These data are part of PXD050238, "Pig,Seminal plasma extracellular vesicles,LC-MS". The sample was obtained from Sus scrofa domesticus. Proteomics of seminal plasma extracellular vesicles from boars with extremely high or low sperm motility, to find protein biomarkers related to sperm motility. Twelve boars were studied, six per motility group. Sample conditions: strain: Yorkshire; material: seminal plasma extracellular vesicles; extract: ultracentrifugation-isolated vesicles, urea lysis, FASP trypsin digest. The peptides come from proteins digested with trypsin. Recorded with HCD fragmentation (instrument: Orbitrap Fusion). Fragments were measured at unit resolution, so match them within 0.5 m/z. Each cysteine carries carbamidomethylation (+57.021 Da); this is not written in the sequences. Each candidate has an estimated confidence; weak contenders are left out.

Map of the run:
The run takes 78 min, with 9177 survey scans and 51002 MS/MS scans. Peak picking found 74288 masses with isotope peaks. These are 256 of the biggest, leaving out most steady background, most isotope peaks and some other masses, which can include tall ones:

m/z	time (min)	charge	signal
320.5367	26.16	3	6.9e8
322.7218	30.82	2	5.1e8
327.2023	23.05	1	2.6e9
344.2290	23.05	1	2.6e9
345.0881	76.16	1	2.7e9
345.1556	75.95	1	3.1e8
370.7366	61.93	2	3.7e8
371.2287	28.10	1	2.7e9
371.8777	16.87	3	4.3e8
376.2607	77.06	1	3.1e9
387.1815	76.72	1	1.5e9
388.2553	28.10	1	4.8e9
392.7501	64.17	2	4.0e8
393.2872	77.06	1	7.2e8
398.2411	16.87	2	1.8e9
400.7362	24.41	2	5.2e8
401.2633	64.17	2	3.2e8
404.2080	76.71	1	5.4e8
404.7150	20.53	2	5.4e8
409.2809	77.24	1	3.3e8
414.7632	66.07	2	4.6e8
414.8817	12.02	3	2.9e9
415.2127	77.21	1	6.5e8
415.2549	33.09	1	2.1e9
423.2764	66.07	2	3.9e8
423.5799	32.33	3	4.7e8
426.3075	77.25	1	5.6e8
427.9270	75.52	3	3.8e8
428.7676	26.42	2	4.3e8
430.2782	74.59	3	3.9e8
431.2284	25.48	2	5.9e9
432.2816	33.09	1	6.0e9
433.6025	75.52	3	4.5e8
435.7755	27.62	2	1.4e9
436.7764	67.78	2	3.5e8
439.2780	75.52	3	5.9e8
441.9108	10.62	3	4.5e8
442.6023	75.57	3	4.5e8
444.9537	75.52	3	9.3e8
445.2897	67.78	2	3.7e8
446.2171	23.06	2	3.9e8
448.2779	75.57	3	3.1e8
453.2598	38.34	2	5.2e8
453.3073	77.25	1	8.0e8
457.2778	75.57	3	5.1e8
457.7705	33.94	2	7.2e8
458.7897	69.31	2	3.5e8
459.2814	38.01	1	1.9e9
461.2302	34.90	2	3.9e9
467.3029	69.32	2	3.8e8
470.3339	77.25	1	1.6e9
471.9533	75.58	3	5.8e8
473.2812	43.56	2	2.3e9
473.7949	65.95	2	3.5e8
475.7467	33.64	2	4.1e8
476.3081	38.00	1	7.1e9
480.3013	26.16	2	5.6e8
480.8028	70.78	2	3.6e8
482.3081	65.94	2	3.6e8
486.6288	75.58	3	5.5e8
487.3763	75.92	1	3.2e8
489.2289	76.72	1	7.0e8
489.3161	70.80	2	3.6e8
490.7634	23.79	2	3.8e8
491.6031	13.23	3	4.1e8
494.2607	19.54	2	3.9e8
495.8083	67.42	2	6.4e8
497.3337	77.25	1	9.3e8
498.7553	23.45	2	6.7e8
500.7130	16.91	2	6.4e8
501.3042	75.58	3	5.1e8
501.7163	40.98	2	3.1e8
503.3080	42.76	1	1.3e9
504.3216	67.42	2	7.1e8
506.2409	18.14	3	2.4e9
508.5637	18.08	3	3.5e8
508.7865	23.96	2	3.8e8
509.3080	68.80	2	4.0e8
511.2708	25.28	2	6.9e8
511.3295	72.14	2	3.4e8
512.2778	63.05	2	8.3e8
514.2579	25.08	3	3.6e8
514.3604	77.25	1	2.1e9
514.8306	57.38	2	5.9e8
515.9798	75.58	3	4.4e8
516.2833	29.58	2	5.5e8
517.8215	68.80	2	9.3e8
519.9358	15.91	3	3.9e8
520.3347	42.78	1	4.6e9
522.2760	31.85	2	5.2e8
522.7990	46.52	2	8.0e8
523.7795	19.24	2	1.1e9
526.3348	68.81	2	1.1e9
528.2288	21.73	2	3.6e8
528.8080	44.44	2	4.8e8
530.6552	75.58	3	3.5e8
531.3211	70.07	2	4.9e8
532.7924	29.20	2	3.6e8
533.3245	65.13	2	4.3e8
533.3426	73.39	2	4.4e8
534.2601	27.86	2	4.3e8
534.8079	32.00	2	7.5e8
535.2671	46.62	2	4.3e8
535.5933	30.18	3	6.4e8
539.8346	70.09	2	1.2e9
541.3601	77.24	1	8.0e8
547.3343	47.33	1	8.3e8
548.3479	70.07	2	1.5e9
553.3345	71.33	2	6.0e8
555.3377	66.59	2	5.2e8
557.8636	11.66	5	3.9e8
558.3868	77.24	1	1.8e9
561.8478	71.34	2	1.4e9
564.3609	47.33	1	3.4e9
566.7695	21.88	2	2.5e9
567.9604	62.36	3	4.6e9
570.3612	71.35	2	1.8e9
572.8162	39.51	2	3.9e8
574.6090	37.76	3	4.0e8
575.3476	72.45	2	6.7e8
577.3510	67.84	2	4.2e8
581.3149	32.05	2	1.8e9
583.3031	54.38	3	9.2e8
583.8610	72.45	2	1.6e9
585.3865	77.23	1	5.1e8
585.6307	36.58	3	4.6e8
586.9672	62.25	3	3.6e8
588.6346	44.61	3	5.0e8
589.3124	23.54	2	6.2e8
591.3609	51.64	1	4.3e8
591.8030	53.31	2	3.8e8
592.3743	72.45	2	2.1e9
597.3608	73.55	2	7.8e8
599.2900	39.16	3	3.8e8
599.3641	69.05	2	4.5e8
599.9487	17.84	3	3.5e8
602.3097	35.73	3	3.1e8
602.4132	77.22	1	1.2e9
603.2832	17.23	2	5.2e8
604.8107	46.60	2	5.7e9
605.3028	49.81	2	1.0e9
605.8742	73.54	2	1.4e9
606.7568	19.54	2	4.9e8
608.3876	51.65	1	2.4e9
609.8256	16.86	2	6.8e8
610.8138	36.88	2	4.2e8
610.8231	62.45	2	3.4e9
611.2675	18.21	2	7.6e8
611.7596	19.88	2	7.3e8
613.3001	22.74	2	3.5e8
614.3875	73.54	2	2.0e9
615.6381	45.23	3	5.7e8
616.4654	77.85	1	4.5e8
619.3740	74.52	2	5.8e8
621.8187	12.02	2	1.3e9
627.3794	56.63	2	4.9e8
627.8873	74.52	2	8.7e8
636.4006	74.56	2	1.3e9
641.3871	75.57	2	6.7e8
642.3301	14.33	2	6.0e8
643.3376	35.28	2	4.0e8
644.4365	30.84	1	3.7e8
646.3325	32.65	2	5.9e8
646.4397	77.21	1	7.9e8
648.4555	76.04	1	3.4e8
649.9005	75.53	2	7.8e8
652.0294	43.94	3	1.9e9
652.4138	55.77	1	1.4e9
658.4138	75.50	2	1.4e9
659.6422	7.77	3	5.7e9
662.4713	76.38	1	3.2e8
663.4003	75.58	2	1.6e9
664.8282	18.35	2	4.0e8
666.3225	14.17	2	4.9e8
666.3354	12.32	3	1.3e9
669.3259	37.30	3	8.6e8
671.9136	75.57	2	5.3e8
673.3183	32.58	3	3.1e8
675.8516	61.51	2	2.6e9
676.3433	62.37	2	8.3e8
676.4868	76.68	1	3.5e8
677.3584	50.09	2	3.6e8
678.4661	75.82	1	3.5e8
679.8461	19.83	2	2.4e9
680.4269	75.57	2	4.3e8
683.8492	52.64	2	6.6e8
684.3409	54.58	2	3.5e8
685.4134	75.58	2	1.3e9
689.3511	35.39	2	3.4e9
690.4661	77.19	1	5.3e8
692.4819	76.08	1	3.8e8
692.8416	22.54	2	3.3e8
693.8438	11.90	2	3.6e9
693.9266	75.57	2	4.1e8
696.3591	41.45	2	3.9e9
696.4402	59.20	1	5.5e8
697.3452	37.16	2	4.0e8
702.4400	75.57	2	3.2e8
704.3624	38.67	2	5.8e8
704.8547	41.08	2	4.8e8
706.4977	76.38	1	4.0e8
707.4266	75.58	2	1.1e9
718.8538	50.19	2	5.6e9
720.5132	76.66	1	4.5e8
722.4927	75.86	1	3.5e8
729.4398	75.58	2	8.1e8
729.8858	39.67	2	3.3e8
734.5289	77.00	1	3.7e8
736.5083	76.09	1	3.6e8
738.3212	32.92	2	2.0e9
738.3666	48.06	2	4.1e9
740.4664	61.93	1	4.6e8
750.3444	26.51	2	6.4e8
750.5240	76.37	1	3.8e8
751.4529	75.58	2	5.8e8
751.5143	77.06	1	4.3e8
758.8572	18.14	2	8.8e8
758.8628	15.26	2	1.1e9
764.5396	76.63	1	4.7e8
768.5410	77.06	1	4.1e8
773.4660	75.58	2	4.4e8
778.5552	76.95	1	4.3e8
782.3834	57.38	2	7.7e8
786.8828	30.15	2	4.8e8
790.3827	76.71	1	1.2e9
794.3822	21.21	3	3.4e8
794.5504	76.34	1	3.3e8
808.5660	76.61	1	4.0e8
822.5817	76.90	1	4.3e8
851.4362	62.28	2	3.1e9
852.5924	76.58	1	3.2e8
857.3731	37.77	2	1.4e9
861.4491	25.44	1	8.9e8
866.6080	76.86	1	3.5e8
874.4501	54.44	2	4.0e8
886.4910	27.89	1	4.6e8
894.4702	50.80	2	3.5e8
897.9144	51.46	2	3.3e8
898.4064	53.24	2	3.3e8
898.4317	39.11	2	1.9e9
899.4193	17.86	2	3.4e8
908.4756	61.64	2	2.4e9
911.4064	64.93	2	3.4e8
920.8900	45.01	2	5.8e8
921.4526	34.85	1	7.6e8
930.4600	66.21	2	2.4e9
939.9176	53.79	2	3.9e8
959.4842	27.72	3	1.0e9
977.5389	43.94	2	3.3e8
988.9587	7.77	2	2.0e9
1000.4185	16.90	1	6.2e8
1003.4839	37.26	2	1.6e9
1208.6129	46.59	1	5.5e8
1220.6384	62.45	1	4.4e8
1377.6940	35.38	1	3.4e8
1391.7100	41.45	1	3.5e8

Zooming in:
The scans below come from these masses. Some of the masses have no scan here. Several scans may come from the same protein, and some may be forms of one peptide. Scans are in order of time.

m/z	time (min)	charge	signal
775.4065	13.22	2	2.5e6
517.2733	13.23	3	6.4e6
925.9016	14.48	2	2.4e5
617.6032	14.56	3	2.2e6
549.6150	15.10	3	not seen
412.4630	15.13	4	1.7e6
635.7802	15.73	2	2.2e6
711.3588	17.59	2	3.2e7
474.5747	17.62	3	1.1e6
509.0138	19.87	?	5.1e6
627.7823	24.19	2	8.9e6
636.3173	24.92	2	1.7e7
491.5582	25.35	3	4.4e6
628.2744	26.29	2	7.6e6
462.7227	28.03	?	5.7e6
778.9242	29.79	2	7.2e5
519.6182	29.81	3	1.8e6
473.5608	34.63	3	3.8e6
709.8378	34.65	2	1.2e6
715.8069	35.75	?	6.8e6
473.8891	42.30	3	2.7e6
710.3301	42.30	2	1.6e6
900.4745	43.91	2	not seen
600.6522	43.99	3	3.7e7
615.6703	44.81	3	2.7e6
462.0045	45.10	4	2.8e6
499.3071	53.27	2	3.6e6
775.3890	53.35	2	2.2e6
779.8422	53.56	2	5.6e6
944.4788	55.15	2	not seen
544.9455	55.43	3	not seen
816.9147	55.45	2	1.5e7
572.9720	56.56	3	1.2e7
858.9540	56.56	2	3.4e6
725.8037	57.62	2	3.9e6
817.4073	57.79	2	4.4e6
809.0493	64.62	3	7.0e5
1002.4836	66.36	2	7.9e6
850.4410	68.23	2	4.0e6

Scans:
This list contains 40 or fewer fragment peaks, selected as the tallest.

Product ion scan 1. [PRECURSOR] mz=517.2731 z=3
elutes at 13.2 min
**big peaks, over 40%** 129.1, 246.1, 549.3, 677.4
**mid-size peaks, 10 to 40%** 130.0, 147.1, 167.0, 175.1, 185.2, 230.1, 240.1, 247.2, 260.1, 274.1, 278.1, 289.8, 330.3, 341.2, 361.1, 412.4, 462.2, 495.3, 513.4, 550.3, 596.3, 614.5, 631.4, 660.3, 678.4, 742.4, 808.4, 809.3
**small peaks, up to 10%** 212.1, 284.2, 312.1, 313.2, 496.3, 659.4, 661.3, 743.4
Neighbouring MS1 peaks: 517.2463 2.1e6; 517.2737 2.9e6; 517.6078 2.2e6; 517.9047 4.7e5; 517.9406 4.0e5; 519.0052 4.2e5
Identified fragments: 175.1 y1 | 246.1 y2 | 341.2 b3 | 361.1 y3 | 412.4 b4 | 462.2 y4 | 495.3 b5-H2O | 513.4 b5 | 549.3 y5 | 550.3 y5 13C | 596.3 b6-H2O or y11-H2O++ | 614.5 b6 | 659.4 y6-H2O | 660.3 y6-NH3 | 661.3 y6-NH3 13C | 677.4 y6 | 678.4 y6 13C | 742.4 b7 | 743.4 b7 13C | 808.4 y7 | 809.3 y7 13C
Best hit: KVLATTQMQSTDAR
Estimated confidence: 99%
Other possibilities: -
Source protein: Aminopeptidase N (ANPEP, P15145)

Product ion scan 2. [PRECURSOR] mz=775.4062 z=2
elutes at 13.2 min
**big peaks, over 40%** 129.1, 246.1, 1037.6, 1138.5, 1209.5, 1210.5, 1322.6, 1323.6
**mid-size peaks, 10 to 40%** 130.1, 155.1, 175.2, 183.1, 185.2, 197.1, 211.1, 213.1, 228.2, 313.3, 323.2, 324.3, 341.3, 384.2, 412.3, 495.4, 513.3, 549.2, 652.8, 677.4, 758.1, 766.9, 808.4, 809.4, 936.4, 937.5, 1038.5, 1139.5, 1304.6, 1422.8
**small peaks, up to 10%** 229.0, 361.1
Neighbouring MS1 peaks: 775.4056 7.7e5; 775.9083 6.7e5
Same neutral mass as scan 1, at another charge and at about the same time. The peaks in common include scan 1's b4, b5, y1, y2, y3, y5, y6 and y7.
Identified fragments: 175.2 y1 | 211.1 b2-NH3 | 228.2 b2 | 246.1 y2 | 313.3 a3 | 323.2 b3-H2O | 341.3 b3 | 361.1 y3 | 384.2 a4 | 412.3 b4 | 495.4 b5-H2O | 513.3 b5 | 549.2 y5 | 652.8 b12++ or y12-H2O++ | 677.4 y6 | 808.4 y7 | 809.4 y7 13C | 936.4 y8 | 937.5 y8 13C | 1037.6 y9 | 1038.5 y9 13C | 1138.5 y10 | 1139.5 y10 13C | 1209.5 y11 | 1210.5 y11 13C | 1304.6 b12 | 1322.6 y12 | 1323.6 y12 13C
Best hit: KVLATTQMQSTDAR
Estimated confidence: 99%
Other possibilities: -
Source protein: Aminopeptidase N (ANPEP, P15145)

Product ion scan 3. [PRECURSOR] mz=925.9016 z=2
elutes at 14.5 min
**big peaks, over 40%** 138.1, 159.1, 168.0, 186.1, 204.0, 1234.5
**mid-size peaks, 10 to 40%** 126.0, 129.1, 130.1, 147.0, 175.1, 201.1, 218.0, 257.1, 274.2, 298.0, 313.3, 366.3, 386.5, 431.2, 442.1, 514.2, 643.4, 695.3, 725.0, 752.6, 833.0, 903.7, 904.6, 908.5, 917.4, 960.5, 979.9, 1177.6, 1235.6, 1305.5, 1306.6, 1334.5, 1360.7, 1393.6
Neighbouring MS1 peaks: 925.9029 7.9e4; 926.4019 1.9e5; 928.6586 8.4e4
Identified fragments: 129.1 y1-H2O | 147.0 y1 | 257.1 b2-NH3 | 274.2 b2 | 431.2 a4 | 442.1 b4-NH3 | 514.2 y4 | 833.0 y16++ | 960.5 y8 | 1177.6 y10 | 1234.5 y11 | 1235.6 y11 13C | 1305.5 y12 | 1306.6 y12 13C
Best hit: WSGQSAGGCGNFQETHK
Estimated confidence: 99%
Other possibilities: -
Source protein: Calpain-7 (CAPN7, A0FKG7)

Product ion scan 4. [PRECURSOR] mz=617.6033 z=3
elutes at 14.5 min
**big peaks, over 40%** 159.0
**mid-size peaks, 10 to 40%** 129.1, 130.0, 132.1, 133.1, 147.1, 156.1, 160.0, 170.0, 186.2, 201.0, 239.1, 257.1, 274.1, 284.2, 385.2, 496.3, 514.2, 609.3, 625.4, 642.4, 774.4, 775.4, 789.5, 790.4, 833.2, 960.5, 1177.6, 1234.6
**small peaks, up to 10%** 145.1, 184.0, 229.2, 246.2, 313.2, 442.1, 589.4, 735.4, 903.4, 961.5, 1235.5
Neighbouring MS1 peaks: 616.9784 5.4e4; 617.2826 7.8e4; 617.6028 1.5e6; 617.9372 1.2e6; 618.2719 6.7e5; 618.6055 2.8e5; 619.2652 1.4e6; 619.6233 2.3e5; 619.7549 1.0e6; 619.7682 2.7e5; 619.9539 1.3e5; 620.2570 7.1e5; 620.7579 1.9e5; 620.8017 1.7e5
The same neutral mass as scan 3, at another charge and at about the same time. Recurring here: scan 3's b2, y1, y4, y8, y10, y11 and y16++.
Identified fragments: 130.0 y1-NH3 | 147.1 y1 | 159.0 imm. W | 246.2 a2 | 274.1 b2 | 284.2 y2 | 313.2 b3-H2O | 385.2 y3 | 442.1 b4-NH3 | 496.3 y4-H2O | 514.2 y4 | 589.4 y10++ | 625.4 y5-NH3 | 642.4 y5 | 789.5 y6 or y15++ | 833.2 y16++ | 903.4 y7 | 960.5 y8 | 961.5 y8 13C | 1177.6 y10 | 1234.6 y11 | 1235.5 y11 13C
Best hit: WSGQSAGGCGNFQETHK
Estimated confidence: 99%
Other possibilities: -
Source protein: Calpain-7 (CAPN7, A0FKG7)

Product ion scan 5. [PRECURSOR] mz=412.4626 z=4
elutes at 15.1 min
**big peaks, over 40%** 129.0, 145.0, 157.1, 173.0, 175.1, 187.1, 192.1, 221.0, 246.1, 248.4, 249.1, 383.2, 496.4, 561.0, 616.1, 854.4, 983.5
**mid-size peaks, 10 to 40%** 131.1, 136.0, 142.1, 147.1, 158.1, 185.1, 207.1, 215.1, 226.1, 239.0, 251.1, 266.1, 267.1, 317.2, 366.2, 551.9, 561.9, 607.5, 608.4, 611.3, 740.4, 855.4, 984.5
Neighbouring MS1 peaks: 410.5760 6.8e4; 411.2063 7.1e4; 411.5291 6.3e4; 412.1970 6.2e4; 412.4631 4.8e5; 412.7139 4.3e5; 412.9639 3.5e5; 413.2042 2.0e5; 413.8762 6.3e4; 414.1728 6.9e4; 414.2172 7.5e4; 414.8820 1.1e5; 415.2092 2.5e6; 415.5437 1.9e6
Identified fragments: 157.1 y1-H2O | 175.1 y1 | 187.1 a2 | 192.1 y3++ | 215.1 b2 | 246.1 y2 | 366.2 y3-NH3 | 383.2 y3 | 496.4 y4 | 561.0 y9++ | 611.3 y5 | 740.4 y6 | 854.4 y7 | 855.4 y7 13C | 983.5 y8 | 984.5 y8 13C
Best hit: ITALQHENEDLHAR
Estimated confidence: 99%
Other possibilities: -
Source protein: Coiled-coil domain containing 69 (CCDC69, A0A4X1TSQ0)

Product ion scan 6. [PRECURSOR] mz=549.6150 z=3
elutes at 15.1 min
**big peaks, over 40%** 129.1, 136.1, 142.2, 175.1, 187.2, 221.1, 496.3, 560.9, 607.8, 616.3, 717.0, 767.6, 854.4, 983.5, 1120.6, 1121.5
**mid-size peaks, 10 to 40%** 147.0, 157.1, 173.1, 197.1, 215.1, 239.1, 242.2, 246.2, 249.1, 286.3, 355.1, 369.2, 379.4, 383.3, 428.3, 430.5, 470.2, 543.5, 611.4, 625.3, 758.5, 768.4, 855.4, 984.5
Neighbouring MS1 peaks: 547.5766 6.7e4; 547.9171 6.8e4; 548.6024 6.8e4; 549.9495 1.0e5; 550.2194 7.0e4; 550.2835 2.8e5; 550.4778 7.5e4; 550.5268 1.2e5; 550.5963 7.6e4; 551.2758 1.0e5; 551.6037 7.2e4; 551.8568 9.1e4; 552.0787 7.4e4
Same neutral mass as scan 5, in a different charge state and at about the same time. Recurring here: scan 5's y1, y2, y3, y4, y5, y7, y8 and y9++.
Identified fragments: 157.1 y1-H2O | 175.1 y1 | 187.2 a2 | 197.1 b2-H2O | 215.1 b2 | 246.2 y2 | 249.1 y4++ | 286.3 b3 | 383.3 y3 | 496.3 y4 | 560.9 y9++ | 611.4 y5 | 717.0 y12++ | 767.6 y13++ | 854.4 y7 | 855.4 y7 13C | 983.5 y8 | 984.5 y8 13C | 1120.6 y9 | 1121.5 y9 13C
Best hit: ITALQHENEDLHAR
Estimated confidence: 99%
Other possibilities: -
Source protein: Coiled-coil domain containing 69 (CCDC69, A0A4X1TSQ0)

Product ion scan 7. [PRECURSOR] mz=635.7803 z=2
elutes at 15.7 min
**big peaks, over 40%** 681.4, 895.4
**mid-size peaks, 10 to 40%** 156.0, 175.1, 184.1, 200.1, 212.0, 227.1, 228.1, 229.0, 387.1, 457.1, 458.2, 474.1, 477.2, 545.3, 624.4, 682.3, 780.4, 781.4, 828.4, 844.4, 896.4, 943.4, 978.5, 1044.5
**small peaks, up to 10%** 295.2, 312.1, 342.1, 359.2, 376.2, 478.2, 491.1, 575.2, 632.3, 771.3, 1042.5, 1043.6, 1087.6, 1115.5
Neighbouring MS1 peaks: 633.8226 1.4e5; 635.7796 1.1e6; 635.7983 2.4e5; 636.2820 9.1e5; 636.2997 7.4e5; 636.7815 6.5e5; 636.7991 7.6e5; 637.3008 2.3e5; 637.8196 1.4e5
Identified fragments: 175.1 y1 | 212.0 b2-NH3 | 229.0 b2 | 359.2 b3-NH3 | 376.2 b3 | 474.1 b4-NH3 | 477.2 y5 | 478.2 y5 13C | 491.1 b4 | 624.4 y6 | 681.4 y7 | 682.3 y7 13C | 780.4 y8 | 781.4 y8 13C | 895.4 y9 | 896.4 y9 13C | 1042.5 y10
Best hit: NNM[+15.9949]DVGFGSGTR
Estimated confidence: 99%
Other possibilities: -
Source protein: Aminopeptidase N (ANPEP, P15145)

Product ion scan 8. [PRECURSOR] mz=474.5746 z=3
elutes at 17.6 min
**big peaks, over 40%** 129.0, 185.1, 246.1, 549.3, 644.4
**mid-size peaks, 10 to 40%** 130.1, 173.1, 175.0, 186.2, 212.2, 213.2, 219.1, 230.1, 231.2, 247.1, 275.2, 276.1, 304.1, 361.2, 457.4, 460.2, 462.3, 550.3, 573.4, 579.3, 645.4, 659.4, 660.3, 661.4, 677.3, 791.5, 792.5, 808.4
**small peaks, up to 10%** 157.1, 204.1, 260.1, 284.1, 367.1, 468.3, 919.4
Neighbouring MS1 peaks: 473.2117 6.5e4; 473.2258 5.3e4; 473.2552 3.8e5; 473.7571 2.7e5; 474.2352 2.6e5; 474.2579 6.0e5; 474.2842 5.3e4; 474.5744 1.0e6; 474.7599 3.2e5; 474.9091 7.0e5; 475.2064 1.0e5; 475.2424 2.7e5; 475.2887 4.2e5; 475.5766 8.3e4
Compared with scan 1, the neutral mass is about 128.10 Da lighter. The peaks in common include that scan's y1, y2, y3, y4, y5, y6 and y7. Shifted by that mass: that scan's b3 to 213.2 (b2 here), b4 to 284.1 (b3 here).
Identified fragments: 175.0 y1 | 185.1 a2 | 213.2 b2 | 246.1 y2 | 275.2 y5++ | 284.1 b3 | 361.2 y3 | 462.3 y4 | 468.3 b5-H2O | 549.3 y5 | 550.3 y5 13C | 660.3 y6-NH3 | 661.4 y6-NH3 13C | 677.3 y6 | 808.4 y7 | 919.4 y8-NH3
Best hit: VLATTQMQSTDAR
Estimated confidence: 99%
Other possibilities: -
Source protein: Aminopeptidase N (ANPEP, P15145)

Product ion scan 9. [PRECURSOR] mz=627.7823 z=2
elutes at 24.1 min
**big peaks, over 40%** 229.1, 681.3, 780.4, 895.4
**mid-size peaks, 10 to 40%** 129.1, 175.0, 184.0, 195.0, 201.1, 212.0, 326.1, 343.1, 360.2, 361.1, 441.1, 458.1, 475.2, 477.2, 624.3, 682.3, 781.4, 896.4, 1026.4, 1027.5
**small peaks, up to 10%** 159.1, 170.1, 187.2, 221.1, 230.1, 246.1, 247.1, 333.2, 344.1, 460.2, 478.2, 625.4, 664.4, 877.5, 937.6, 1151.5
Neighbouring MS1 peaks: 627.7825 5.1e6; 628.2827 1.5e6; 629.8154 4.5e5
Relative to scan 7, the neutral mass is about 16.00 Da lighter. The peaks in common include scan 7's b2, y1, y5, y6, y7, y8 and y9. Moved by the same mass: scan 7's b3 to 360.2, b4 to 475.2, y10 to 1026.4.
Identified fragments: 175.0 y1 | 201.1 a2 | 212.0 b2-NH3 | 229.1 b2 | 333.2 y3 | 343.1 b3-NH3 | 360.2 b3 | 458.1 b4-NH3 | 460.2 y5-NH3 | 475.2 b4 | 477.2 y5 | 478.2 y5 13C | 624.3 y6 | 625.4 y6 13C | 664.4 y7-NH3 | 681.3 y7 | 682.3 y7 13C | 780.4 y8 | 781.4 y8 13C | 877.5 y9-H2O | 895.4 y9 | 896.4 y9 13C | 1026.4 y10 | 1027.5 y10 13C
Best hit: NNMDVGFGSGTR
Estimated confidence: 99%
Other possibilities: -
Source protein: Aminopeptidase N (ANPEP, P15145)

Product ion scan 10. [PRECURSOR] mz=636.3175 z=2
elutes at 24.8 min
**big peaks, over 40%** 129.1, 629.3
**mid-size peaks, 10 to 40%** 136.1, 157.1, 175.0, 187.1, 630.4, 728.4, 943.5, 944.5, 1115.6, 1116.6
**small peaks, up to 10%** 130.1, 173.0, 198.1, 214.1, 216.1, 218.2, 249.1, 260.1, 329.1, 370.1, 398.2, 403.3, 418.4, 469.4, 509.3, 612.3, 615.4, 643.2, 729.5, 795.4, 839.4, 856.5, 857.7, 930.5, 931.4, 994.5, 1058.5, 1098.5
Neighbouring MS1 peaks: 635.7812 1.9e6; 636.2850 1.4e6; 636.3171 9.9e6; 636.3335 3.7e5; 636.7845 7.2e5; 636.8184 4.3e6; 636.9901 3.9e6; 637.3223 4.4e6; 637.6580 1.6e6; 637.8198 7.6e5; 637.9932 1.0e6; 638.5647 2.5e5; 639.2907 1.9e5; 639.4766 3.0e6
Identified fragments: 129.1 a2 | 157.1 b2 | 175.0 y1 | 214.1 b3 | 329.1 b4 | 398.2 b5-H2O | 403.3 y3 | 612.3 y5-NH3 | 615.4 a7 | 629.3 y5 | 630.4 y5 13C | 643.2 b7 | 728.4 y6 | 729.5 y6 13C | 839.4 y7-NH3 | 856.5 y7 | 857.7 y7 13C | 943.5 y8 | 944.5 y8 13C | 1058.5 y9 | 1098.5 y10-NH3 | 1115.6 y10 | 1116.6 y10 13C
Best hit: GVGDSQVPEIDR
Estimated confidence: 99%
Other possibilities: -
Source protein: Aminopeptidase N (ANPEP, P15145)

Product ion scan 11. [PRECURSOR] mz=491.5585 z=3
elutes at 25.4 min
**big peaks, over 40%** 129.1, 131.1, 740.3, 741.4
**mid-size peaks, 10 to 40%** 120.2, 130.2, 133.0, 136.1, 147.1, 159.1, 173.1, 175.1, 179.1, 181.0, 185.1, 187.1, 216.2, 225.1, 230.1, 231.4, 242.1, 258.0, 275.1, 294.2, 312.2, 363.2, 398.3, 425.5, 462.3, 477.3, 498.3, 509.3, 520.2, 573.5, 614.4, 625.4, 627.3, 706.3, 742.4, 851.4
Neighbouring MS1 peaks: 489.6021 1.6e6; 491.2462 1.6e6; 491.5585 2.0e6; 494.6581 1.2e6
Identified fragments: 120.2 imm. F | 129.1 y1-H2O | 147.1 y1 | 216.2 b2 | 294.2 y2 | 363.2 b3 | 462.3 y4 | 706.3 y6
Best hit: KSFPCFDEPAM[+15.9949]K
Estimated confidence: 99%
Other possibilities: -
Source protein: Aminopeptidase N (ANPEP, P15145)

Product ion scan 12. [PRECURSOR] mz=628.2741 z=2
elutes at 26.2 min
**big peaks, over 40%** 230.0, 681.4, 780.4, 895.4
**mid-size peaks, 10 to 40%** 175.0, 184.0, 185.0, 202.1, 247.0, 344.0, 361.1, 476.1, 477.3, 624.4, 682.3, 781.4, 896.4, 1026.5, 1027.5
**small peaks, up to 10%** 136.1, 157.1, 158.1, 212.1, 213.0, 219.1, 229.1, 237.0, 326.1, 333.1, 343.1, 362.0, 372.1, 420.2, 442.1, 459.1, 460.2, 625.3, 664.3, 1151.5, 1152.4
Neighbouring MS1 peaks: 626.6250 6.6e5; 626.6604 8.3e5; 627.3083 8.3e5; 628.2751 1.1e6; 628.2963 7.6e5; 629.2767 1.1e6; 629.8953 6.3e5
Compared with scan 9, the neutral mass is about 0.98 Da heavier. The peaks in common include scan 9's y1, y5, y6, y7, y8, y9 and y10.
Identified fragments: 157.1 y1-H2O | 175.0 y1 | 202.1 a2 | 212.1 b2-H2O | 213.0 b2-NH3 | 230.0 b2 | 343.1 b3-H2O | 344.0 b3-NH3 | 361.1 b3 | 420.2 y4 | 459.1 b4-NH3 | 476.1 b4 | 477.3 y5 | 624.4 y6 | 625.3 y6 13C | 664.3 y7-NH3 | 681.4 y7 | 682.3 y7 13C | 780.4 y8 | 781.4 y8 13C | 895.4 y9 | 896.4 y9 13C | 1026.5 y10 | 1027.5 y10 13C
Best hit: N[+0.9840]NMDVGFGSGTR
Estimated confidence: 60%
Other possibilities: NN[+0.9840]MDVGFGSGTR, probability 35%
Too few site-determining ions to place the modification firmly.
Source protein: Aminopeptidase N (ANPEP, P15145)

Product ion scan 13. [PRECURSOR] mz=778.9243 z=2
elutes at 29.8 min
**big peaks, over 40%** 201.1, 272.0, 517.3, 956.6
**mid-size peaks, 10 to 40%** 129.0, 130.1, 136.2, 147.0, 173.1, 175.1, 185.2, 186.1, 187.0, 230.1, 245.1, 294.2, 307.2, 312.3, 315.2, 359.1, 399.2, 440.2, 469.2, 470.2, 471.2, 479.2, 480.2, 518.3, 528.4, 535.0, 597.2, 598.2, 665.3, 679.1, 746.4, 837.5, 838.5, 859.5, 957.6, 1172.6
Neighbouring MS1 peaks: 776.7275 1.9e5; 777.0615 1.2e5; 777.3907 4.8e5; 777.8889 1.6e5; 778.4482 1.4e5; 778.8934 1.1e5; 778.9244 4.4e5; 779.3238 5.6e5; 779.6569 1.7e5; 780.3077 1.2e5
Identified fragments: 129.0 y1-H2O | 147.0 y1 | 173.1 a2 | 201.1 b2 | 272.0 b3 | 307.2 y2 | 479.2 y8++ | 517.3 y4 | 518.3 y4 13C | 679.1 y12++ | 746.4 y6 | 859.5 y7 | 956.6 y8 | 957.6 y8 13C | 1172.6 y10
Best hit: AEALSEPLTKPLCK
Estimated confidence: 99%
Other possibilities: -
Source protein: Calpain-7 (CAPN7, A0FKG7)

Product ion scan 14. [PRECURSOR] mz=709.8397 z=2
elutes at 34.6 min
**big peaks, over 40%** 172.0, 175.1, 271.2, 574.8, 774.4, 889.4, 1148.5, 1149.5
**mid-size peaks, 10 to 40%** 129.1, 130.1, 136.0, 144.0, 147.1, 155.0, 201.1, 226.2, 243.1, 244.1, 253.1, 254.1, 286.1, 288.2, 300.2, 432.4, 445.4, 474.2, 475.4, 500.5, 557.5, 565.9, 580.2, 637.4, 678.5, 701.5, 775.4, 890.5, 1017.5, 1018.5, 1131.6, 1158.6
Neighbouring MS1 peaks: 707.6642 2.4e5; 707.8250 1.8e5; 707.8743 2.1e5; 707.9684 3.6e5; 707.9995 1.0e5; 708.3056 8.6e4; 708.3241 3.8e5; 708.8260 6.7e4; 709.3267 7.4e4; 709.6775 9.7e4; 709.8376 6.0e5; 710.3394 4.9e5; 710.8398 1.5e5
Identified fragments: 136.0 imm. Y | 144.0 a2 | 155.0 b2-NH3 | 172.0 b2 | 175.1 y1 | 243.1 a3 | 253.1 b3-H2O | 254.1 b3-NH3 | 271.2 b3 | 288.2 y2 | 445.4 y6++ | 474.2 y3 | 565.9 y8-H2O++ | 574.8 y8++ | 637.4 y4 | 774.4 y5 | 775.4 y5 13C | 889.4 y6 | 890.5 y6 13C | 1017.5 y7 | 1018.5 y7 13C | 1131.6 b9 or y8-NH3 | 1148.5 y8 | 1149.5 y8 13C
Best hit: NGVMQDHYWLR
Estimated confidence: 99%
Other possibilities: -
Source protein: Aminopeptidase N (ANPEP, P15145)

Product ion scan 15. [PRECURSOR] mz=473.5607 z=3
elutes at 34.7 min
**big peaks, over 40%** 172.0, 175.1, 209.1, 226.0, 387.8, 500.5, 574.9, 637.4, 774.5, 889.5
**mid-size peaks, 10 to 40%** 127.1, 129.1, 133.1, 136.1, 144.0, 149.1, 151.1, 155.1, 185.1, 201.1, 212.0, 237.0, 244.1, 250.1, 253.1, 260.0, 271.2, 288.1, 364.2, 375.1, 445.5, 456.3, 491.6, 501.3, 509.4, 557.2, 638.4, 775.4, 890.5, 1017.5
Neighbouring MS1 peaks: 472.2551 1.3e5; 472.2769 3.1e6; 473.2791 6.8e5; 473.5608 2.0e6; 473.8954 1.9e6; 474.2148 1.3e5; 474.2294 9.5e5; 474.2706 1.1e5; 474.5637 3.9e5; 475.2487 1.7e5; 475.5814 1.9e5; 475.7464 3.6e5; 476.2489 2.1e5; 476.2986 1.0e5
Same neutral mass as scan 14, in a different charge state and at about the same time. The peaks in common include scan 14's y1, y2, y4, y5, y6, y6++, y7 and y8++.
Identified fragments: 136.1 imm. Y | 144.0 a2 | 155.1 b2-NH3 | 172.0 b2 | 175.1 y1 | 253.1 b3-H2O | 271.2 b3 or y2-NH3 | 288.1 y2 | 387.8 y5++ | 445.5 y6++ | 456.3 y3-H2O | 509.4 y7++ | 574.9 y8++ | 637.4 y4 | 638.4 y4 13C | 774.5 y5 | 775.4 y5 13C | 889.5 y6 | 890.5 y6 13C | 1017.5 y7
Best hit: NGVMQDHYWLR
Estimated confidence: 99%
Other possibilities: -
Source protein: Aminopeptidase N (ANPEP, P15145)

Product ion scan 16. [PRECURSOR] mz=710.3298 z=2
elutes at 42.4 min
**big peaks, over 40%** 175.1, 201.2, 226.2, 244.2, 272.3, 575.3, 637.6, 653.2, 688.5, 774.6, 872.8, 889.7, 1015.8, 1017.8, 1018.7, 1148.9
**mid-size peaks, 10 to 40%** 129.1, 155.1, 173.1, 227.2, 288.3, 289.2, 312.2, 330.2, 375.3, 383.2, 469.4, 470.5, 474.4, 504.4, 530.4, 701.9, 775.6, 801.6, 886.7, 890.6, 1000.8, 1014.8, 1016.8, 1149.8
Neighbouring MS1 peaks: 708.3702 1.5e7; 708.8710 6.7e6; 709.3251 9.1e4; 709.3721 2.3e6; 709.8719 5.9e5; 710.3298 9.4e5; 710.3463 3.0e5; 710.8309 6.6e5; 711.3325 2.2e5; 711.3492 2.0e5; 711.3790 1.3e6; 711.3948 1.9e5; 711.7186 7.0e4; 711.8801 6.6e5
Against scan 14, this peptide measures about 0.98 Da heavier. Recurring here: that scan's y1, y2, y3, y4, y5, y6, y7 and y8.
Identified fragments: 155.1 b2-H2O | 173.1 b2 | 175.1 y1 | 244.2 a3 | 272.3 b3 | 288.3 y2 | 474.4 y3 | 637.6 y4 | 653.2 y10++ | 774.6 y5 | 775.6 y5 13C | 889.7 y6 | 890.6 y6 13C | 1017.8 y7 | 1018.7 y7 13C | 1148.9 y8 | 1149.8 y8 13C
Best hit: N[+0.9840]GVMQDHYWLR
Estimated confidence: 90%
Other possibilities: -
Source protein: Aminopeptidase N (ANPEP, P15145)

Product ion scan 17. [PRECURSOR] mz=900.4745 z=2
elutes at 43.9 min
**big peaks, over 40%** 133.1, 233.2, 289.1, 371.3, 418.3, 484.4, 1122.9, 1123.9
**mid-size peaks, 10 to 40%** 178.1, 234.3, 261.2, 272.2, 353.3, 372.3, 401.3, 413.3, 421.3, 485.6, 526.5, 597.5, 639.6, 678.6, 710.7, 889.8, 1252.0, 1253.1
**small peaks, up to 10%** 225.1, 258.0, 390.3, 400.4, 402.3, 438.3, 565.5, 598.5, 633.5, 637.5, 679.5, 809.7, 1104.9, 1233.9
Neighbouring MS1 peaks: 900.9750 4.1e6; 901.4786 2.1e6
Identified fragments: 233.2 a2 | 261.2 b2 | 353.3 y3-H2O | 371.3 y3 | 372.3 y3 13C | 421.3 b3 | 484.4 y4 | 485.6 y4 13C | 597.5 y5 | 598.5 y5 13C | 678.6 b5 | 710.7 y6 | 809.7 y7 | 1104.9 y10-H2O | 1122.9 y10 | 1123.9 y10 13C | 1233.9 y11-H2O | 1252.0 y11 | 1253.1 y11 13C
Best hit: FICQEPTDVIIIHSK
Estimated confidence: 99%
Other possibilities: -
Source protein: a variant or close relative of Aminopeptidase N (ANPEP, P15145)

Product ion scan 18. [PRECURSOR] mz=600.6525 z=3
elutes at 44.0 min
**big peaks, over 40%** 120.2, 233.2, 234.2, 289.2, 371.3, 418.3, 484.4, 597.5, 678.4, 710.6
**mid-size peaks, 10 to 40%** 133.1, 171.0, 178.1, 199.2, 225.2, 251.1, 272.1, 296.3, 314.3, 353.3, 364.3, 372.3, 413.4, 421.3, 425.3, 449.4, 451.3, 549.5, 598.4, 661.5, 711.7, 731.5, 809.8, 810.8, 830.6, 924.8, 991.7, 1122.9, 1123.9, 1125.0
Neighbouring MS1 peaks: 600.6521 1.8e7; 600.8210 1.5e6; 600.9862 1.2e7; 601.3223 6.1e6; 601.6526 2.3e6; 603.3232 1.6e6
Same neutral mass as scan 17, in a different charge state and at about the same time. The peaks in common include that scan's b3, b5, y3, y4, y5, y6, y7 and y10.
Identified fragments: 120.2 imm. F | 233.2 a2 | 353.3 y3-H2O | 371.3 y3 | 372.3 y3 13C | 418.3 y11+++ | 421.3 b3 | 484.4 y4 | 549.5 b4 | 597.5 y5 | 598.4 y5 13C | 661.5 b5-NH3 | 678.4 b5 | 710.6 y6 | 711.7 y6 13C | 809.8 y7 | 924.8 y8 | 991.7 b8 | 1122.9 y10
Best hit: FICQEPTDVIIIHSK
Estimated confidence: 99%
Other possibilities: -
Source protein: a variant or close relative of Aminopeptidase N (ANPEP, P15145)

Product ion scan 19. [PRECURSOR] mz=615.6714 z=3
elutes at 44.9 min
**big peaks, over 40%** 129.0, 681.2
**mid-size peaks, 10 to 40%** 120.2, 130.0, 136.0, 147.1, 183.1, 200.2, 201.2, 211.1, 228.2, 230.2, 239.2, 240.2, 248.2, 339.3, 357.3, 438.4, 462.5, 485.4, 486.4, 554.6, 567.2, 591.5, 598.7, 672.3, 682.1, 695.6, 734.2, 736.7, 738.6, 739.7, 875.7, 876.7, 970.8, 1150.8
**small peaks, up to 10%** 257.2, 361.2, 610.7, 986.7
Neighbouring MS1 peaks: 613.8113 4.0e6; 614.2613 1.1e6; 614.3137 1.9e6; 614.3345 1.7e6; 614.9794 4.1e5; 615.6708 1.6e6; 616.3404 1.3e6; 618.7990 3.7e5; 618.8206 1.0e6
Identified fragments: 120.2 imm. F | 147.1 y1 | 230.2 y2-H2O | 248.2 y2 | 257.2 b2 | 361.2 y3 | 438.4 y7++ | 462.5 y4 | 485.4 b4 | 554.6 b9++ or a5 | 591.5 y5 | 672.3 y11-H2O++ | 681.2 y11++ | 695.6 b6 | 734.2 b12-H2O++ | 736.7 y12-H2O++ | 738.6 y6 | 739.7 y6 13C | 875.7 y7 | 876.7 y7 13C | 970.8 b8 | 1150.8 y9
Best hit: KQVEPLFQHFETLTK
Estimated confidence: 99%
Other possibilities: -
Source protein: Aminopeptidase N (ANPEP, P15145)

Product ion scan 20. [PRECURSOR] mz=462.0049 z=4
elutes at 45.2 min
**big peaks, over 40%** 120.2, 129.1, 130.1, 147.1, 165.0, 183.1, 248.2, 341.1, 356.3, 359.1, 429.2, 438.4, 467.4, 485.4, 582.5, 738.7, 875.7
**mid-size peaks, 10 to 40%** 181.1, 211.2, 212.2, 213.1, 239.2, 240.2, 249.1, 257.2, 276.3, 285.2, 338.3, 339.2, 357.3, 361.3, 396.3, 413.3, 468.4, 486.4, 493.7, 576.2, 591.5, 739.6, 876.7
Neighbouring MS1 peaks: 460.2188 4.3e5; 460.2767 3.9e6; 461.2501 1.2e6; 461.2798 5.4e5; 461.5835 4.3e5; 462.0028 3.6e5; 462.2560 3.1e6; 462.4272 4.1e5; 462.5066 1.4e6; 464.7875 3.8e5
Same neutral mass as scan 19, at another charge and at about the same time. The peaks in common include scan 19's b4, y1, y2, y3, y5, y6, y7 and y7++.
Identified fragments: 120.2 imm. F | 129.1 y1-H2O or b2++ | 147.1 y1 | 181.1 y3++ | 239.2 b2-H2O | 240.2 b2-NH3 | 248.2 y2 | 257.2 b2 | 338.3 b3-H2O | 356.3 b3 | 361.3 y3 | 438.4 y7++ | 485.4 b4 | 576.2 y9++ | 582.5 b5 | 591.5 y5 | 738.7 y6 | 739.6 y6 13C | 875.7 y7 | 876.7 y7 13C
Best hit: KQVEPLFQHFETLTK
Estimated confidence: 99%
Other possibilities: -
Source protein: Aminopeptidase N (ANPEP, P15145)

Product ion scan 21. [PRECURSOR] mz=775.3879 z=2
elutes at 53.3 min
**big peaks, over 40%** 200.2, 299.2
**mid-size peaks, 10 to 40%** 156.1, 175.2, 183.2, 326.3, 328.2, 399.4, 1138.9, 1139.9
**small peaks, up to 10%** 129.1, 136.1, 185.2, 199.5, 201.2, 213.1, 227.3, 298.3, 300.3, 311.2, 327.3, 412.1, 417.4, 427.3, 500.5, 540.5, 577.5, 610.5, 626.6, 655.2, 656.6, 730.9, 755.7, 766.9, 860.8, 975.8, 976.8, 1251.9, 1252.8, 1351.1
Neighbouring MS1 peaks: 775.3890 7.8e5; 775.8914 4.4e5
Identified fragments: 136.1 imm. Y | 156.1 y1 | 183.2 b2-NH3 | 200.2 b2 | 227.3 y2 | 299.2 b3 | 311.2 y3-NH3 | 328.2 y3 | 399.4 y4 | 626.6 y6 | 755.7 y7-H2O | 860.8 y8 | 975.8 y9 | 976.8 y9 13C | 1138.9 y10 | 1139.9 y10 13C | 1251.9 y11 | 1252.8 y11 13C
Best hit: AQVIYDSFNLATAH
Estimated confidence: 99%
Other possibilities: -
Source protein: Aminopeptidase N (ANPEP, P15145)

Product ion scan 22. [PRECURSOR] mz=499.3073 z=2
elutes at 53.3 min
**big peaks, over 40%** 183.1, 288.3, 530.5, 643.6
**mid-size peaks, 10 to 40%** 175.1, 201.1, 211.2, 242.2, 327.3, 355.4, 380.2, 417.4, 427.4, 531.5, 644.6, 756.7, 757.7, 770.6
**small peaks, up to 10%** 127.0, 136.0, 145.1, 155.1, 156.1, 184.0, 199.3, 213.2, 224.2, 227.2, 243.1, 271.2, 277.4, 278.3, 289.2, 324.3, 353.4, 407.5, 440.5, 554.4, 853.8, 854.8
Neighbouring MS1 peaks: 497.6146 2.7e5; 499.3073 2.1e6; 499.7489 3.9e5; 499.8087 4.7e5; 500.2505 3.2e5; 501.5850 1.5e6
Identified fragments: 127.0 b2-H2O | 145.1 b2 | 175.1 y1 | 224.2 b3-H2O | 242.2 b3 | 271.2 y2-NH3 | 288.3 y2 | 327.3 a4 | 355.4 b4 | 417.4 y3 | 427.4 y7++ | 440.5 a5 | 530.5 y4 | 531.5 y4 13C | 643.6 y5 | 644.6 y5 13C | 756.7 y6 | 757.7 y6 13C | 853.8 y7 | 854.8 y7 13C
Best hit: SGPLLIELR
Estimated confidence: 99%
Other possibilities: -
Source protein: Calpain-7 (CAPN7, A0FKG7)

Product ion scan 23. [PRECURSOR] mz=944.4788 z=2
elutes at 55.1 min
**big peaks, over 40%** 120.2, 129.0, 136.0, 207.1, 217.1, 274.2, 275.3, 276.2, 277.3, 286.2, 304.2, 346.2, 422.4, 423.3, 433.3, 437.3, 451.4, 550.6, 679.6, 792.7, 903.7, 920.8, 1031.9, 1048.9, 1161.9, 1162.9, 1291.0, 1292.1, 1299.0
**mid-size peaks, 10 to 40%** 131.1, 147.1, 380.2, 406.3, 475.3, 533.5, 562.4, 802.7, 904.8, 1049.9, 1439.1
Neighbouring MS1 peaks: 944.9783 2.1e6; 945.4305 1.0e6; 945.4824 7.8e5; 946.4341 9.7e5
Identified fragments: 422.4 y3 | 451.4 b4 | 550.6 y4 | 679.6 y5 | 792.7 y6 | 920.8 y7 | 1048.9 y8 | 1049.9 y8 13C | 1161.9 y9 | 1162.9 y9 13C | 1291.0 y10 | 1292.1 y10 13C
Best hit: FSSEFELQQLEQFKK
Estimated confidence: 99%
Other possibilities: -
Source protein: Aminopeptidase N (ANPEP, P15145)

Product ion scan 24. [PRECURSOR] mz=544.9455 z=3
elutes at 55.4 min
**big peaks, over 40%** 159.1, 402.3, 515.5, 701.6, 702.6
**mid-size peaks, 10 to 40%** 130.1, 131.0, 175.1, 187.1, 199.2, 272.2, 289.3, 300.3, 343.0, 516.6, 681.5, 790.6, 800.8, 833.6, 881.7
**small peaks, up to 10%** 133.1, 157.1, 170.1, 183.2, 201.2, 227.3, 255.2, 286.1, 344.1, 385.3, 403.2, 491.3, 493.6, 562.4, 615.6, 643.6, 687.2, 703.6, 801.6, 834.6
Identified fragments: 131.0 a2 | 157.1 y1-H2O | 175.1 y1 | 272.2 b3 | 289.3 y2 | 385.3 y3-NH3 | 402.3 y3 | 403.2 y3 13C | 515.5 y4 | 516.6 y4 13C | 562.4 a6 | 681.5 y11++ | 701.6 y5 | 702.6 y5 13C | 800.8 y6 | 801.6 y6 13C | 833.6 b8 | 834.6 b8 13C
Best hit: SALACSNEVWLLNR
Estimated confidence: 99%
Other possibilities: -
Source protein: Aminopeptidase N (ANPEP, P15145)

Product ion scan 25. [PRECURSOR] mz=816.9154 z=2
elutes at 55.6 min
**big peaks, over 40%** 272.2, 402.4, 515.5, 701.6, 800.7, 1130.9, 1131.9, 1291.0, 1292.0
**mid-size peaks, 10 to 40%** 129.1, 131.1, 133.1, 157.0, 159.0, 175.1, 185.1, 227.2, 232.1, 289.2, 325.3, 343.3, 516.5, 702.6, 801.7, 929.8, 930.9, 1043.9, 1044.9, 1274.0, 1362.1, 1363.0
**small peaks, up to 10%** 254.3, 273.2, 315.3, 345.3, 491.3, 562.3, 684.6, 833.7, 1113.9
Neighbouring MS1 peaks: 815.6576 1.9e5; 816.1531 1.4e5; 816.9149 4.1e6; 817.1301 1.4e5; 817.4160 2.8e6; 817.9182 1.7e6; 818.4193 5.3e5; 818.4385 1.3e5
Same neutral mass as scan 24, at another charge and at about the same time. Shared peaks include scan 24's b3, b8, y1, y2, y3, y4, y5 and y6.
Identified fragments: 131.1 a2 | 175.1 y1 | 254.3 b3-H2O | 272.2 b3 | 289.2 y2 | 315.3 a4 | 325.3 b4-H2O | 343.3 b4 | 402.4 y3 | 515.5 y4 | 516.5 y4 13C | 562.3 a6 | 684.6 y5-NH3 | 701.6 y5 | 702.6 y5 13C | 800.7 y6 | 801.7 y6 13C | 833.7 b8 | 929.8 y7 | 930.9 y7 13C | 1043.9 y8 | 1044.9 y8 13C | 1113.9 y9-NH3 | 1130.9 y9 | 1131.9 y9 13C | 1291.0 y10 | 1292.0 y10 13C | 1362.1 y11 | 1363.0 y11 13C
Best hit: SALACSNEVWLLNR
Estimated confidence: 99%
Other possibilities: -
Source protein: Aminopeptidase N (ANPEP, P15145)

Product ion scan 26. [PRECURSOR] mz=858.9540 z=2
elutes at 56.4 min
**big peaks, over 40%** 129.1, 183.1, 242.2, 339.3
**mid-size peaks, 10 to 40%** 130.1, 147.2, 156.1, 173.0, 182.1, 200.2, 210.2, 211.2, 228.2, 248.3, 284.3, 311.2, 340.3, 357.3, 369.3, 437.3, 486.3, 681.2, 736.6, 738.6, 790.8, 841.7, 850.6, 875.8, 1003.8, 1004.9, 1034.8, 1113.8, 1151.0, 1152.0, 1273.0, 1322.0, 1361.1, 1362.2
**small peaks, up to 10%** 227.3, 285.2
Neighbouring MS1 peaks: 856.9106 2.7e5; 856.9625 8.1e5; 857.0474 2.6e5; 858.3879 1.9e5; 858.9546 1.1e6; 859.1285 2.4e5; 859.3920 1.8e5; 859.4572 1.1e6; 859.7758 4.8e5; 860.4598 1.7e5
Relative to scan 20, the neutral mass is about 128.10 Da lighter. The peaks in common include that scan's y1, y2, y6 and y7. Shifted by that mass: that scan's b3 to 228.2 (b2 here), b4 to 357.3 (b3 here).
Identified fragments: 129.1 y1-H2O | 147.2 y1 | 200.2 a2 | 210.2 b2-H2O | 211.2 b2-NH3 | 228.2 b2 | 248.3 y2 | 339.3 b3-H2O | 357.3 b3 | 437.3 b4-NH3 | 681.2 y11++ | 736.6 y12-H2O++ | 738.6 y6 | 875.8 y7 | 1003.8 y8 | 1361.1 y11 | 1362.2 y11 13C
Best hit: QVEPLFQHFETLTK
Estimated confidence: 99%
Other possibilities: -
Source protein: Aminopeptidase N (ANPEP, P15145)

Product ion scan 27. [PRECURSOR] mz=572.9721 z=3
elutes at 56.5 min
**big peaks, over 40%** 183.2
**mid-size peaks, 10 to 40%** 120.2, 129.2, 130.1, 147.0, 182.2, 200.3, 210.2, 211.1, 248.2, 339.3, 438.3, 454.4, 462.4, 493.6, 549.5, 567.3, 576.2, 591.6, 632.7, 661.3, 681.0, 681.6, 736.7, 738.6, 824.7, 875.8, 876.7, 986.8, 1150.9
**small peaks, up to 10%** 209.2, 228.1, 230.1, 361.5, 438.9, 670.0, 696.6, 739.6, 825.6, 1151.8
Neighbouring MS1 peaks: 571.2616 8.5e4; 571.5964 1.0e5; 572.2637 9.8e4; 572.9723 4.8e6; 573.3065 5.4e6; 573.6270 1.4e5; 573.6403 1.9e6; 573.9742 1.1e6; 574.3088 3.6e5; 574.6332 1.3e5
Same neutral mass as scan 26, at another charge and at about the same time. Recurring here: that scan's b2, y1, y2, y6, y7 and y11++.
Identified fragments: 120.2 imm. F | 129.2 y1-H2O | 147.0 y1 | 200.3 a2 | 210.2 b2-H2O | 211.1 b2-NH3 | 228.1 b2 | 248.2 y2 | 339.3 b3-H2O | 361.5 y3 | 438.3 y7++ | 454.4 b4 | 462.4 y4 | 493.6 y8-H2O++ | 549.5 b5-H2O | 576.2 y9++ | 591.6 y5 | 632.7 y10++ | 670.0 b11-H2O++ | 681.0 y11++ | 696.6 b6-H2O | 736.7 y12-H2O++ | 738.6 y6 | 739.6 y6 13C | 875.8 y7 | 876.7 y7 13C | 1150.9 y9 | 1151.8 y9 13C
Best hit: QVEPLFQHFETLTK
Estimated confidence: 99%
Other possibilities: -
Source protein: Aminopeptidase N (ANPEP, P15145)

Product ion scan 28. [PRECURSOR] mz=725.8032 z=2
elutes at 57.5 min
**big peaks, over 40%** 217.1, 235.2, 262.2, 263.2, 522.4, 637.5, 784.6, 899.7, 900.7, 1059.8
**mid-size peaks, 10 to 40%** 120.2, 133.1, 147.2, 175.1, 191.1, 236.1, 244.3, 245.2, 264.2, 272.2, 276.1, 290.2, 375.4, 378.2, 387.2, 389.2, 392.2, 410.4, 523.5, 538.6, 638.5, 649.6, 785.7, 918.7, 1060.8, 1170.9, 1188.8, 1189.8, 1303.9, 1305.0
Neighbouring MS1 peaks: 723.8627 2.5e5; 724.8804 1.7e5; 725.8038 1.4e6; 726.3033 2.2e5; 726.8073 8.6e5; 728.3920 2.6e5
Identified fragments: 175.1 y1 | 235.2 a2 | 244.3 y2-H2O | 245.2 b2-H2O | 262.2 y2 | 263.2 b2 | 375.4 y3 | 392.2 b3 | 522.4 y4 | 523.5 y4 13C | 637.5 y5 | 638.5 y5 13C | 649.6 b5-H2O | 784.6 y6 | 785.7 y6 13C | 899.7 y7 | 900.7 y7 13C | 1059.8 y8 | 1060.8 y8 13C | 1188.8 y9 | 1189.8 y9 13C | 1303.9 y10 | 1305.0 y10 13C
Best hit: FDECN[+0.9840]FDFISR
Estimated confidence: 95%
Other possibilities: -
Source protein: CD59 glycoprotein (CD59, O62680)

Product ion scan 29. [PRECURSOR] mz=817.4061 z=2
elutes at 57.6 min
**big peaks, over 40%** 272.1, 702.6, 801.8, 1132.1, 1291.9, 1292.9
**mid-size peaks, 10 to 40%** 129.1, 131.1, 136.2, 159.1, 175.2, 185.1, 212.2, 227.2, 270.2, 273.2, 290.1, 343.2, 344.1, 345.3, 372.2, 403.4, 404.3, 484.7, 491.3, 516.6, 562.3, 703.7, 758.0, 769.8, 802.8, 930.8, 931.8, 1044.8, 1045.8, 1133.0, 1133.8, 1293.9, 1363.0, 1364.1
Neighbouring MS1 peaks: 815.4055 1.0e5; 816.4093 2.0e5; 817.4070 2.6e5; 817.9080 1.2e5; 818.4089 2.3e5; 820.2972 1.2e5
Identified fragments: 131.1 a2 | 175.2 y1 | 290.1 y2 | 343.2 b4 | 403.4 y3 | 516.6 y4 | 562.3 a6 | 702.6 y5 | 703.7 y5 13C | 801.8 y6 | 802.8 y6 13C | 930.8 y7 | 1044.8 y8 | 1132.1 y9 | 1133.0 y9 13C | 1291.9 y10 | 1363.0 y11
Best hit: SALACSNEVWLLN[+0.9840]R
Estimated confidence: 99%
Other possibilities: -
Source protein: Aminopeptidase N (ANPEP, P15145)

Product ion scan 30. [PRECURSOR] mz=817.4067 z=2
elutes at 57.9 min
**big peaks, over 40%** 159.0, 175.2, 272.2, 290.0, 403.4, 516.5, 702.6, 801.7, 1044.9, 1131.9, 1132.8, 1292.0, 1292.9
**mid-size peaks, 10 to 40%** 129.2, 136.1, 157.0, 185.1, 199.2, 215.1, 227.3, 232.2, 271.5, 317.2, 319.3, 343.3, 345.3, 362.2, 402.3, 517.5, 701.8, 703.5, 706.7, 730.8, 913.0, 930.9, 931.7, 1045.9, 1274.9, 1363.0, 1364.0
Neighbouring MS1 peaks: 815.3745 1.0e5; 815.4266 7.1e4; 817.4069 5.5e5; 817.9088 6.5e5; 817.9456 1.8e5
The same precursor as scan 29 and at about the same time. The peaks in common include scan 29's y4, y5, y6, y7, y8, y9, y10 and y11.
Identified fragments: 175.2 y1 | 272.2 b3 | 290.0 y2 | 343.3 b4 | 403.4 y3 | 516.5 y4 | 517.5 y4 13C | 702.6 y5 | 703.5 y5 13C | 801.7 y6 | 930.9 y7 | 1044.9 y8 | 1045.9 y8 13C | 1131.9 y9 | 1274.9 y10-NH3 | 1292.0 y10 | 1363.0 y11
Best hit: SALACSNEVWLLN[+0.9840]R
Estimated confidence: 99%
Other possibilities: -
Source protein: Aminopeptidase N (ANPEP, P15145)

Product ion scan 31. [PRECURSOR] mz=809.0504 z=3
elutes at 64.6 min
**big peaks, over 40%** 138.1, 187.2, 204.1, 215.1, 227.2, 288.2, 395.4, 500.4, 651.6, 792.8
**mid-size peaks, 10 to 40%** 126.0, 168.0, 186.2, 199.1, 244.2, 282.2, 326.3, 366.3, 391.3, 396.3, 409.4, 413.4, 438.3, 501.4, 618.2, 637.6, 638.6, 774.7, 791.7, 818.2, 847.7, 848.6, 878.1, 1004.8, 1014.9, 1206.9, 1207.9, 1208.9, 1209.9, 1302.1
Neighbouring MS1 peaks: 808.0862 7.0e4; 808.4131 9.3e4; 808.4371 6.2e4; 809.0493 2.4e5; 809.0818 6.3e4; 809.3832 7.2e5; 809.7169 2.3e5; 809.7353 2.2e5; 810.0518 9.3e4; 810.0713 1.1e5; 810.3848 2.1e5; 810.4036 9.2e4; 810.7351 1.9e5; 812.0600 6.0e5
Identified fragments: 187.2 a2 | 215.1 b2 | 288.2 y2 | 500.4 y4 | 501.4 y4 13C | 637.6 y5 | 638.6 y5 13C | 651.6 y11++ | 791.7 b6 | 818.2 y14++ | 847.7 y7 | 848.6 y7 13C
Best hit: TLFDQWMSDPENNPIHPN[+0.9840]LR
Estimated confidence: 90%
Other possibilities: -
Source protein: Aminopeptidase N (ANPEP, P15145)

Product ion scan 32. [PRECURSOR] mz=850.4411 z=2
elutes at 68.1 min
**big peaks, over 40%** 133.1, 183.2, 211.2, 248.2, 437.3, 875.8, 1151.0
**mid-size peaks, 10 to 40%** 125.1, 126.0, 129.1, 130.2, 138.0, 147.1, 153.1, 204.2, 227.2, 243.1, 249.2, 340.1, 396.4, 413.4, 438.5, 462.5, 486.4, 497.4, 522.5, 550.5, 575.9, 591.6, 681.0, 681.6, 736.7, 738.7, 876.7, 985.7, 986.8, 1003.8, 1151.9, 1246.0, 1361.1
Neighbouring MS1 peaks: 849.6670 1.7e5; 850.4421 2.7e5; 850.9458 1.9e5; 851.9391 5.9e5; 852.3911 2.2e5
Against scan 26, this peptide measures about 17.03 Da lighter. Recurring here: scan 26's y1, y2, y6, y7, y8, y11 and y11++. Shifted by that mass: that scan's b2 to 211.2, b3 to 340.1.
Identified fragments: 129.1 y1-H2O | 147.1 y1 | 183.2 a2 | 211.2 b2 | 248.2 y2 | 340.1 b3 | 437.3 b4 | 438.5 b4 13C | 462.5 y4 | 522.5 a5 | 550.5 b5 | 575.9 y9++ | 591.6 y5 | 681.0 y11++ | 736.7 y12-H2O++ | 738.7 y6 | 875.8 y7 | 876.7 y7 13C | 985.7 y8-H2O | 1003.8 y8 | 1151.0 y9 | 1151.9 y9 13C | 1246.0 y10-H2O | 1361.1 y11
Best hit: [-17.0265]-QVEPLFQHFETLTK
Estimated confidence: 99%
Other possibilities: -
Source protein: Aminopeptidase N (ANPEP, P15145)

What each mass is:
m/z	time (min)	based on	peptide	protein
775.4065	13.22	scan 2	KVLATTQMQSTDAR	ANPEP
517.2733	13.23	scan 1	KVLATTQMQSTDAR	ANPEP
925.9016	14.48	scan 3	WSGQSAGGCGNFQETHK	CAPN7
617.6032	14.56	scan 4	WSGQSAGGCGNFQETHK	CAPN7
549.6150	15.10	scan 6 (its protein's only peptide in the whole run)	ITALQHENEDLHAR	CCDC69 (rests on one peptide)
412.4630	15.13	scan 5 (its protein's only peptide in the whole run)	ITALQHENEDLHAR	CCDC69 (rests on one peptide)
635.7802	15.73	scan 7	NNM[+15.9949]DVGFGSGTR	ANPEP
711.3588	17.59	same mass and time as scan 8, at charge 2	VLATTQMQSTDAR	ANPEP
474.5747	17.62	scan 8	VLATTQMQSTDAR	ANPEP
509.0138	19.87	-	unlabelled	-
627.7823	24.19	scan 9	NNMDVGFGSGTR	ANPEP
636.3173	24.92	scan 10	GVGDSQVPEIDR	ANPEP
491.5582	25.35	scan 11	KSFPCFDEPAM[+15.9949]K	ANPEP
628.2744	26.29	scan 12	N[+0.9840]NMDVGFGSGTR (site uncertain)	ANPEP
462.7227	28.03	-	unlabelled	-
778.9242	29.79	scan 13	AEALSEPLTKPLCK	CAPN7
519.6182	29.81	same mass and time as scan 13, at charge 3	AEALSEPLTKPLCK	CAPN7
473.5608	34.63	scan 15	NGVMQDHYWLR	ANPEP
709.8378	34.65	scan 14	NGVMQDHYWLR	ANPEP
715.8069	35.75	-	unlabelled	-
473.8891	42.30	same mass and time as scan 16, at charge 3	N[+0.9840]GVMQDHYWLR	ANPEP
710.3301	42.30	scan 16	N[+0.9840]GVMQDHYWLR	ANPEP
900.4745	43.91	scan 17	FICQEPTDVIIIHSK	a variant or close relative of ANPEP
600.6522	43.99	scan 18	FICQEPTDVIIIHSK	a variant or close relative of ANPEP
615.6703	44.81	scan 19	KQVEPLFQHFETLTK	ANPEP
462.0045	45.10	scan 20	KQVEPLFQHFETLTK	ANPEP
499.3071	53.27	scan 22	SGPLLIELR	CAPN7
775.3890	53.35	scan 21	AQVIYDSFNLATAH	ANPEP
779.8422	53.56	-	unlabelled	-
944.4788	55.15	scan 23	FSSEFELQQLEQFKK	ANPEP
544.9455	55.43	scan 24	SALACSNEVWLLNR	ANPEP
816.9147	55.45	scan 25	SALACSNEVWLLNR	ANPEP
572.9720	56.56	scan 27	QVEPLFQHFETLTK	ANPEP
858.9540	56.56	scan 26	QVEPLFQHFETLTK	ANPEP
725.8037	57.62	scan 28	FDECN[+0.9840]FDFISR	CD59
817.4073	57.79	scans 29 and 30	SALACSNEVWLLN[+0.9840]R	ANPEP
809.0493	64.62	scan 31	TLFDQWMSDPENNPIHPN[+0.9840]LR	ANPEP
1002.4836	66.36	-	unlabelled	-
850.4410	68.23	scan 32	[-17.0265]-QVEPLFQHFETLTK	ANPEP

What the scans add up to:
- Scans 1, 2, 7, 8, 9, 10, 11, 12, 14, 15, 16, 17, 18, 19, 20, 21, 23, 24, 25, 26, 27, 29, 30, 31 and 32: 13 peptides of Aminopeptidase N (ANPEP, P15145) or of its close relatives.
- Scans 3, 4, 13 and 22: 3 peptides of Calpain-7 (CAPN7, A0FKG7). These scans cover residues 147-160, 696-712 and 724-732 of its 813 residues.